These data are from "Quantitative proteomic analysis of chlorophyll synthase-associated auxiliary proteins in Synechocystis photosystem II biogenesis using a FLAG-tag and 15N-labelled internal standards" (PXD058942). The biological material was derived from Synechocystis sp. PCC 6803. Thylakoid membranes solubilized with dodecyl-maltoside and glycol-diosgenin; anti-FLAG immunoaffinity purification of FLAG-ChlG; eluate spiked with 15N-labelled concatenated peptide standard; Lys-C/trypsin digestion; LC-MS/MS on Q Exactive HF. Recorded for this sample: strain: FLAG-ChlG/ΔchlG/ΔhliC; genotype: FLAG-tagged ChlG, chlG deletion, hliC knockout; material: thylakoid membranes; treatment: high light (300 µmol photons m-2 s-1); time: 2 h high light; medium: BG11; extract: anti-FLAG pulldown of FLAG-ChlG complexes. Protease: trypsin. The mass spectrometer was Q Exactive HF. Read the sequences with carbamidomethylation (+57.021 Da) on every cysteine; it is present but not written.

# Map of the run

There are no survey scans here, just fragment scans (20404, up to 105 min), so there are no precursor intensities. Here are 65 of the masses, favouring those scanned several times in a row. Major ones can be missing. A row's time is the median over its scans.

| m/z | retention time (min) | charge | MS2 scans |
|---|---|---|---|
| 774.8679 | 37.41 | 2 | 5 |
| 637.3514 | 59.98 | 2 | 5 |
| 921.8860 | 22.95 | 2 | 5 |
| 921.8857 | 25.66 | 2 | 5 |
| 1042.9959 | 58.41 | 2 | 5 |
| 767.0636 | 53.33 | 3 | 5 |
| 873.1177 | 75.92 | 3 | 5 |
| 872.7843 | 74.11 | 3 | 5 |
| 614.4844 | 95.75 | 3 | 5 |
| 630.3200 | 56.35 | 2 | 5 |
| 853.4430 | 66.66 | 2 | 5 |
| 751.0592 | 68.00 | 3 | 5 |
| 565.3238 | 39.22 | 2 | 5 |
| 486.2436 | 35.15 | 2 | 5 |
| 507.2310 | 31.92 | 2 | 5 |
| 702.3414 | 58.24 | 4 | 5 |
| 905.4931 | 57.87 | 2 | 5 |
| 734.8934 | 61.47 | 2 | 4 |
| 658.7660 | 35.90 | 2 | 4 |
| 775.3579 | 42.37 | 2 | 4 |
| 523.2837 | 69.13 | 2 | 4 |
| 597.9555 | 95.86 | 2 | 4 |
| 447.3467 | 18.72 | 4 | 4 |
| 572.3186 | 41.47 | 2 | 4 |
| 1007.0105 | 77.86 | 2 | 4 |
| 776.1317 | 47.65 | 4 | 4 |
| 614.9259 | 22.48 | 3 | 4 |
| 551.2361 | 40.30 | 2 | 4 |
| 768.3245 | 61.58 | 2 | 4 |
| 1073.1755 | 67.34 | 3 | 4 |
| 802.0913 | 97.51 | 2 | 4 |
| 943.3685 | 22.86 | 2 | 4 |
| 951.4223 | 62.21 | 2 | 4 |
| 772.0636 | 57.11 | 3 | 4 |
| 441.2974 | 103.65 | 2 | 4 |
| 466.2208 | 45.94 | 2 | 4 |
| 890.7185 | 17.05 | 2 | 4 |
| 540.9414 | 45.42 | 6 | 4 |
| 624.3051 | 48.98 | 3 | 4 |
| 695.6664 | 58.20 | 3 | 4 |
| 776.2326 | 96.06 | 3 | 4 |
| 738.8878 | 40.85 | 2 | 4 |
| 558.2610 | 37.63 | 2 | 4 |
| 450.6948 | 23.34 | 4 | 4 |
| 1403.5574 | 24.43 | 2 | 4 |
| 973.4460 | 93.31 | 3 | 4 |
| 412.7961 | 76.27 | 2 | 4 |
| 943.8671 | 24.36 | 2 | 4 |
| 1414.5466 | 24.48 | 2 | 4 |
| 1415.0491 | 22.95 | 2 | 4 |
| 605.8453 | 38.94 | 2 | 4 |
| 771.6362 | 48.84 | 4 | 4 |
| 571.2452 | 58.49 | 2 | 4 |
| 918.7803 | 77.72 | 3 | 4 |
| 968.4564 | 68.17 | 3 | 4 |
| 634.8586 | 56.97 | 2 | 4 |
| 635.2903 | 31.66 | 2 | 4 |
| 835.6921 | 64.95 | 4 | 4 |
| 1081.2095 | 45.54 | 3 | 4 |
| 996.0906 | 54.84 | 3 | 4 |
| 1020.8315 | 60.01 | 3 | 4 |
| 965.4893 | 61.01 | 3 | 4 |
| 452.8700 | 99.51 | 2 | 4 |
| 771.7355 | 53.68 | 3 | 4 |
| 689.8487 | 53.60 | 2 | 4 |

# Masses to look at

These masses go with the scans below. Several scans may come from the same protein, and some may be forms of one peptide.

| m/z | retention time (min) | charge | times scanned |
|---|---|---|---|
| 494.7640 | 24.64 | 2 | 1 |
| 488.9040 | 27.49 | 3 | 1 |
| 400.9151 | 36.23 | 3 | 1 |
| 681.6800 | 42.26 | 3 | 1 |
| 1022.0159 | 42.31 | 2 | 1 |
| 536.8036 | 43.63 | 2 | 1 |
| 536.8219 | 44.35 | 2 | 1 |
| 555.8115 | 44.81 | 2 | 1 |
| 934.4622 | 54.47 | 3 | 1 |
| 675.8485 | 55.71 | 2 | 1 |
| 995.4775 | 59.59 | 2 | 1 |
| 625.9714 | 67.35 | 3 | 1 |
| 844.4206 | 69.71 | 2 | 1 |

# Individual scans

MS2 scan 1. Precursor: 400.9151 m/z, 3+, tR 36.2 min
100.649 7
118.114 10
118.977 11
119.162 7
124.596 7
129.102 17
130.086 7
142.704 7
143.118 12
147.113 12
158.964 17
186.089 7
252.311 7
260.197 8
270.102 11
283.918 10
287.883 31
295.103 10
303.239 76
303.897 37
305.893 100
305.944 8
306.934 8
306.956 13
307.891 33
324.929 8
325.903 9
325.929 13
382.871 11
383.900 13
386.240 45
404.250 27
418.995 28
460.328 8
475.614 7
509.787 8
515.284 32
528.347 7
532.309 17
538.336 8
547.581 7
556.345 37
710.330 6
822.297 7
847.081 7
Marked peaks: y1 (147.113) | y2 (260.197) | y4 (404.250) | y5 (532.309) | b4 (386.240) | b6 (556.345) | y1-H2O (129.102) | y1-NH3 (130.086) | y5-NH3 (515.284) | b6-H2O (538.336) | a6 (528.347)
Likeliest peptide: KGSLIGIQGSLK (very high, 99%)
From: Single-stranded DNA-binding protein 1 (ssb, Q55499)

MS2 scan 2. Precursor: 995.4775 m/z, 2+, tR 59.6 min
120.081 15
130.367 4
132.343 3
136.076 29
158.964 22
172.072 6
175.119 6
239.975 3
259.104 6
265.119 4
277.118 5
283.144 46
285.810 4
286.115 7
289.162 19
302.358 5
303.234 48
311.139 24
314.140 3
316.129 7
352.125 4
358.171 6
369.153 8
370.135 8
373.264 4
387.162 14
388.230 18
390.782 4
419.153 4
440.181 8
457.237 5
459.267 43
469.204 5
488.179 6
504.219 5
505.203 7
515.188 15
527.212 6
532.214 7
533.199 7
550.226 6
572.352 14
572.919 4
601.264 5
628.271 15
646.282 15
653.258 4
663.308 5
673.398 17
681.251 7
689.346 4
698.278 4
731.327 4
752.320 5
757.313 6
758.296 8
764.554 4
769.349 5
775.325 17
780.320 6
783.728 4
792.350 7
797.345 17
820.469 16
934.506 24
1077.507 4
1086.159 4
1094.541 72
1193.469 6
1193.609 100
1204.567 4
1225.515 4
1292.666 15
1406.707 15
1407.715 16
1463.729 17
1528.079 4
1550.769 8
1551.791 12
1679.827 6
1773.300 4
Marked peaks: y1 (175.119) | y2 (289.162) | y3 (388.230) | y4 (459.267) | y5 (572.352) | y6 (673.398) | y7 (820.469) | y8 (934.506) | y9 (1094.541) | y10 (1193.609) | y11 (1292.666) | y12 (1406.707) | y13 (1463.729) | y14 (1550.769) | y15 (1679.827) | b2 (311.139) | b3 (440.181) | b4 (527.212) | b6 (698.278) | b7 (797.345) | y9-NH3 (1077.507) | b6-NH3 (681.251) | b7-NH3 (780.320) | a2 (283.144) | a7 (769.349) | GN internal (172.072) | SGN internal (259.104) | FE internal (277.118) | SGNV internal (358.171) | F immonium (120.081) | Y immonium (136.076) | y12 M+1 (1407.715)
Likeliest peptide: YFESGNVVCNFTLAVNR (very high, 99%)
From: Single-stranded DNA-binding protein 1 (ssb, Q55499)

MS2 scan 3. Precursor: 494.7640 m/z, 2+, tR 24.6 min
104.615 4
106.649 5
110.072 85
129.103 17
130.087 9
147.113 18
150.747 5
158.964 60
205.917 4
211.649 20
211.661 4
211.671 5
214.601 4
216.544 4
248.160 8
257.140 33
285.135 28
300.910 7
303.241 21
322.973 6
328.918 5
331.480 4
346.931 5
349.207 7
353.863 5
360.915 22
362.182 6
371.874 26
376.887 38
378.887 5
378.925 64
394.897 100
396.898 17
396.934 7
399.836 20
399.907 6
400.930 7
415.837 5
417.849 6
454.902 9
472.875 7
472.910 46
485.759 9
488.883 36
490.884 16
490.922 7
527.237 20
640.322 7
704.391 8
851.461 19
Marked peaks: y1 (147.113) | y2 (248.160) | y3 (349.207) | y6 (704.391) | y7 (851.461) | b2 (285.135) | b4 (527.237) | b5 (640.322) | y1-H2O (129.103) | y1-NH3 (130.087) | b6-H2O(2+) (362.182) | a2 (257.140) | precursor-H2O(2+) (485.759) | H immonium (110.072)
Likeliest peptide: HFQNLTTK (very high, 99%)
From: Ribosome hibernation promotion factor (hpf, P74518)

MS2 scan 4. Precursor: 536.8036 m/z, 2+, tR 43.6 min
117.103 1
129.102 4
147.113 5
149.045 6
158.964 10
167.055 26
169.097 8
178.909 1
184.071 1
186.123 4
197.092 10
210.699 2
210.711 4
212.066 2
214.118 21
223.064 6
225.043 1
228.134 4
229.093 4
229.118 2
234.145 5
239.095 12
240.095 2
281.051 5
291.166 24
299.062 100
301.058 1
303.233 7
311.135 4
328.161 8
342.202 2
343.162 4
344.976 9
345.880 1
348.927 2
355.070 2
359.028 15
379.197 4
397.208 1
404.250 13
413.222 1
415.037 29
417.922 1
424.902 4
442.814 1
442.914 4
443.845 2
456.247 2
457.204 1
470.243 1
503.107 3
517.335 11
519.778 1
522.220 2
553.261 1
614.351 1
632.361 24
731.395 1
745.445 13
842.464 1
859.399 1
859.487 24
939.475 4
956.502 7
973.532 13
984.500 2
Marked peaks: y1 (147.113) | y2 (234.145) | y3 (291.166) | y4 (404.250) | y5 (517.335) | y6 (632.361) | y7 (745.445) | y8 (859.487) | y9 (973.532) | b2 (214.118) | b3 (328.161) | y1-H2O (129.102) | y6-H2O (614.351) | y8-NH3 (842.464) | y9-NH3 (956.502) | b2-NH3 (197.092) | b3-NH3 (311.135) | a2 (186.123) | LDL internal (342.202) | NLD internal (343.162) | NLDL internal (456.247) | NNLD internal (457.204)
Likeliest peptide: VNNLDLLGSK (very high, 99%)
From: Single-stranded DNA-binding protein 1 (ssb, Q55499)

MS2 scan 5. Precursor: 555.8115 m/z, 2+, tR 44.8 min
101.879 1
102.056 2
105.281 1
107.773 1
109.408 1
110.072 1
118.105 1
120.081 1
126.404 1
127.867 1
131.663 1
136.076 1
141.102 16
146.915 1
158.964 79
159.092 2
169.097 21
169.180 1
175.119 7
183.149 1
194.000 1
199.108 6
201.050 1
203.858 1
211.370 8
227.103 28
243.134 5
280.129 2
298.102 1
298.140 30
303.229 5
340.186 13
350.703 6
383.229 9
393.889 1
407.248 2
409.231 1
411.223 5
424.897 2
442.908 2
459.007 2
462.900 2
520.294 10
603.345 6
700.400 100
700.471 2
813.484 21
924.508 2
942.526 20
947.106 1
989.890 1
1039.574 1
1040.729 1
Marked peaks: y1 (175.119) | y5 (603.345) | y6 (700.400) | y6(2+) (350.703) | y7 (813.484) | y7(2+) (407.248) | y8 (942.526) | y9 (1039.574) | y9(2+) (520.294) | b2 (169.097) | b3 (298.140) | b4 (411.223) | y8-H2O (924.508) | b3-H2O (280.129) | a2 (141.102) | a4 (383.229) | PE-CO internal (199.108) | PE internal (227.103) | EL internal (243.134) | PEL internal (340.186) | E immonium (102.056)
Likeliest peptide: APELPSEVLR (very high, 99%)
From: Ribosome hibernation promotion factor (hpf, P74518)

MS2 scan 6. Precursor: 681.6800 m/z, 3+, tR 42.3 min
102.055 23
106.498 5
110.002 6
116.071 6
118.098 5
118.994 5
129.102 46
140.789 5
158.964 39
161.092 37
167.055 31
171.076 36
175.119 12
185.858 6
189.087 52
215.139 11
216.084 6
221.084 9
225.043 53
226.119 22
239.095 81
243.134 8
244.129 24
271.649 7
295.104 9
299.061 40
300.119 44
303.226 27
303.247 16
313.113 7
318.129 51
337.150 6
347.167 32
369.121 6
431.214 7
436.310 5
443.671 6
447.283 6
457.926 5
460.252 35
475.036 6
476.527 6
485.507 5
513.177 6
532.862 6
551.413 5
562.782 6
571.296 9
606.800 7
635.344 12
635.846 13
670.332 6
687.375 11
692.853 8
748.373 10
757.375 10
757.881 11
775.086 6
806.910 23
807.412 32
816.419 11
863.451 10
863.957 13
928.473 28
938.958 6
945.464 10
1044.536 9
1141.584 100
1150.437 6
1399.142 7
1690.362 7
Marked peaks: y1 (175.119) | y3 (347.167) | y4 (460.252) | y6 (687.375) | y7 (816.419) | y8 (945.464) | y9 (1044.536) | y10 (1141.584) | y10(2+) (571.296) | y11(2+) (635.344) | y12(2+) (692.853) | y13(2+) (757.375) | y14(2+) (806.910) | y15(2+) (863.451) | b2 (189.087) | b3 (318.129) | b4 (431.214) | y10-NH3(2+) (562.782) | y13-H2O(2+) (748.373) | b2-H2O (171.076) | b3-H2O (300.119) | a2 (161.092) | EI-CO internal (215.139) | EI internal (243.134) | DK internal (244.129) | E immonium (102.055) | y11(2+) M+1 (635.846) | y13(2+) M+1 (757.881) | y14(2+) M+1 (807.412) | y15(2+) M+1 (863.957)
Likeliest peptide: TSEIVEDKPVEENLIGDR (very high, 99%)
From: Ribosome hibernation promotion factor (hpf, P74518)

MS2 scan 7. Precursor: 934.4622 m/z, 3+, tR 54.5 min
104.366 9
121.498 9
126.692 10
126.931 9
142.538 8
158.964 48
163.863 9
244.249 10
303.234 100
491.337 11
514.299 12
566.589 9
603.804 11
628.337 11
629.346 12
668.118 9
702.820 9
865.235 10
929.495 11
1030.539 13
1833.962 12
Marked peaks: y4 (514.299) | y5 (628.337) | y8 (929.495) | y9 (1030.539) | y5 M+1 (629.346)
Likeliest peptide: DSSAAAEATNALIANQNQTTTVNPELR via the M+1 peak (low, 60%)
From: Slr1270 protein (slr1270, P74182), if the peptide is right

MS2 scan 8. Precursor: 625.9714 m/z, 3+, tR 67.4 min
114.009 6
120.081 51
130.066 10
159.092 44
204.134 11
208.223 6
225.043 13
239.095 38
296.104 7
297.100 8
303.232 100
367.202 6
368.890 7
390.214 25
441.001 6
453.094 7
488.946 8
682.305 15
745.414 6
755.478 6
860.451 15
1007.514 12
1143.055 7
Marked peaks: y2 (204.134) | y3 (390.214) | y7 (860.451) | y8 (1007.514) | b6 (682.305) | F immonium (120.081) | W immonium (159.092)
Likeliest peptide: KDEPPDWFDLEIWGK via the M+1 peak (high, 90%)
From: Single-stranded DNA-binding protein 1 (ssb, Q55499)

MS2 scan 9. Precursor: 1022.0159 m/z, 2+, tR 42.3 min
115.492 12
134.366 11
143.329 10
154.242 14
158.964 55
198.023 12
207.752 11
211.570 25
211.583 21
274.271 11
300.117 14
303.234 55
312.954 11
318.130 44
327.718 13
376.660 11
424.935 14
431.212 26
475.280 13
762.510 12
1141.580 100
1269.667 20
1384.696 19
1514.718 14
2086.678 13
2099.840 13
The same neutral mass as scan 6, at another charge and at about the same time. The peaks in common include scan 6's b3, b4 and y10.
Marked peaks: y10 (1141.580) | y11 (1269.667) | y12 (1384.696) | b3 (318.130) | b4 (431.212) | b3-H2O (300.117)
Likeliest peptide: TSEIVEDKPVEENLIGDR (high, 90%)
From: Ribosome hibernation promotion factor (hpf, P74518)

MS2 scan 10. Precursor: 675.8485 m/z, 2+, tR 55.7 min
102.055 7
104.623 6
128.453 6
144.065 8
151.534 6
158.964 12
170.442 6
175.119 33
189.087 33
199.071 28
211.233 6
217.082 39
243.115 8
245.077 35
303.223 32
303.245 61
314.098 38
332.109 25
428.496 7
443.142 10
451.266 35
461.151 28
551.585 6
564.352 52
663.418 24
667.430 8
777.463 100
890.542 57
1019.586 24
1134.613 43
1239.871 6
Marked peaks: y1 (175.119) | y3 (451.266) | y4 (564.352) | y5 (663.418) | y6 (777.463) | y7 (890.542) | y8 (1019.586) | y9 (1134.613) | b2 (217.082) | b3 (332.109) | b4 (461.151) | b2-H2O (199.071) | b3-H2O (314.098) | b4-H2O (443.142) | a2 (189.087) | DE internal (245.077) | E immonium (102.055)
Likeliest peptide: DTDEINVIYIR (very high, 99%)
From: Ribosome hibernation promotion factor (hpf, P74518)

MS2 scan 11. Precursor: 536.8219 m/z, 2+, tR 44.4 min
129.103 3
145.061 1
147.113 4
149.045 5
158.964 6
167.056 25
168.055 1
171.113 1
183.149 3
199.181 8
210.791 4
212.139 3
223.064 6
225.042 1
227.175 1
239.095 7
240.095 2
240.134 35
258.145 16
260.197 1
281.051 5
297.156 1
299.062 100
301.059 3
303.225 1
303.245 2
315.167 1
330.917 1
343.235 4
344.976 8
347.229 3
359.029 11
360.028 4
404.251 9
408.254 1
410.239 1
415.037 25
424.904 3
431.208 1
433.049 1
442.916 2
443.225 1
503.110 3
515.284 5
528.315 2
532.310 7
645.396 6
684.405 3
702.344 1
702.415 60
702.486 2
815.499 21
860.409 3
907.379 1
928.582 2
Relative to scan 1, the neutral mass is about 128.09 Da lighter. Recurring here: that scan's y1, y2, y4 and y5. Moved by the same mass: scan 1's b4 to 258.145 (b3 here).
Marked peaks: y1 (147.113) | y2 (260.197) | y3 (347.229) | y4 (404.251) | y5 (532.310) | y6 (645.396) | y7 (702.415) | y8 (815.499) | y8(2+) (408.254) | y9 (928.582) | b2 (145.061) | b3 (258.145) | y1-H2O (129.103) | y5-NH3 (515.284) | y7-H2O (684.405) | b3-H2O (240.134) | b5-H2O (410.239) | IG internal (171.113) | LI-CO internal (199.181) | LI internal (227.175)
Likeliest peptide: GSLIGIQGSLK (very high, 99%)
From: Single-stranded DNA-binding protein 1 (ssb, Q55499)

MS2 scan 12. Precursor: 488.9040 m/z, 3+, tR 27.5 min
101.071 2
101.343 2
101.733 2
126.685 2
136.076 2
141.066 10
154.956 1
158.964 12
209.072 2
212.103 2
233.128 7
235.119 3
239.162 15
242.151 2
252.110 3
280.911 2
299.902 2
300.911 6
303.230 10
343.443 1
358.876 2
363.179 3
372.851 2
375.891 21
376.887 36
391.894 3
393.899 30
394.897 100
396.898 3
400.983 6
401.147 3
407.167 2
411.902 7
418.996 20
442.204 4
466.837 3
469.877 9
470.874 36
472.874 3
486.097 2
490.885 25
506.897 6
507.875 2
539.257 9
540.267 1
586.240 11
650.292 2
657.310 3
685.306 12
Marked peaks: y4 (442.204) | y5 (539.257) | b2 (252.110) | b6 (586.240) | b7 (685.306) | y6-NH3 (650.292) | a7 (657.310) | Q immonium (101.071) | Y immonium (136.076)
Likeliest peptide: NHGGYGVIQPHQAS (high, 90%)
From: Ribosome hibernation promotion factor (hpf, P74518)

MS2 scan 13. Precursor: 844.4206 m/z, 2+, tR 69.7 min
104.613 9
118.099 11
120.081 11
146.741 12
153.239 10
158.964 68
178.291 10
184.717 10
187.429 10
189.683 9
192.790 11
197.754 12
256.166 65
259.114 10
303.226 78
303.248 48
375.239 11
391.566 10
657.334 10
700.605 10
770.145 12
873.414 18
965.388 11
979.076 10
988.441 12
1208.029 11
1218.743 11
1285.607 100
Marked peaks: y5 (657.334) | y7 (873.414) | y8 (988.441) | y11 (1285.607) | b3 (256.166) | F immonium (120.081)
Likeliest peptide: AALFPSLDTDFTFSR (high, 90%)
From: Slr1270 protein (slr1270, P74182)

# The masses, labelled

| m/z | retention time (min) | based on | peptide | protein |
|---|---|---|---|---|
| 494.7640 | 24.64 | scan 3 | HFQNLTTK | hpf |
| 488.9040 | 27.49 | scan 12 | NHGGYGVIQPHQAS | hpf |
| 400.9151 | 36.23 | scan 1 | KGSLIGIQGSLK | ssb |
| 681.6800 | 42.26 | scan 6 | TSEIVEDKPVEENLIGDR | hpf |
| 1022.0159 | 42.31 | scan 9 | TSEIVEDKPVEENLIGDR | hpf |
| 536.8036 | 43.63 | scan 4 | VNNLDLLGSK | ssb |
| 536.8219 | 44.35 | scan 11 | GSLIGIQGSLK | ssb |
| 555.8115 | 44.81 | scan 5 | APELPSEVLR | hpf |
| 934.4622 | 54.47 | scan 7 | DSSAAAEATNALIANQNQTTTVNPELR via the M+1 peak (uncertain) | Slr1270 protein (P74182), if the peptide is right |
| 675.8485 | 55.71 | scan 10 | DTDEINVIYIR | hpf |
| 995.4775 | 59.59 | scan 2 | YFESGNVVCNFTLAVNR | ssb |
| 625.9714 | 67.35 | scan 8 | KDEPPDWFDLEIWGK via the M+1 peak | ssb |
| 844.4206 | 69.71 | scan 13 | AALFPSLDTDFTFSR | Slr1270 protein (P74182) |

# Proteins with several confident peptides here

- Scans 1, 2, 4, 8 and 11: 5 peptides of Single-stranded DNA-binding protein 1 (ssb, Q55499). These scans cover residues 20-36, 41-55, 66-77 and 97-106 of its 121 residues.
- Scans 3, 5, 6, 9, 10 and 12: 5 peptides of Ribosome hibernation promotion factor (hpf, P74518). These scans cover residues 30-37, 108-135 and 167-191 of its 191 residues.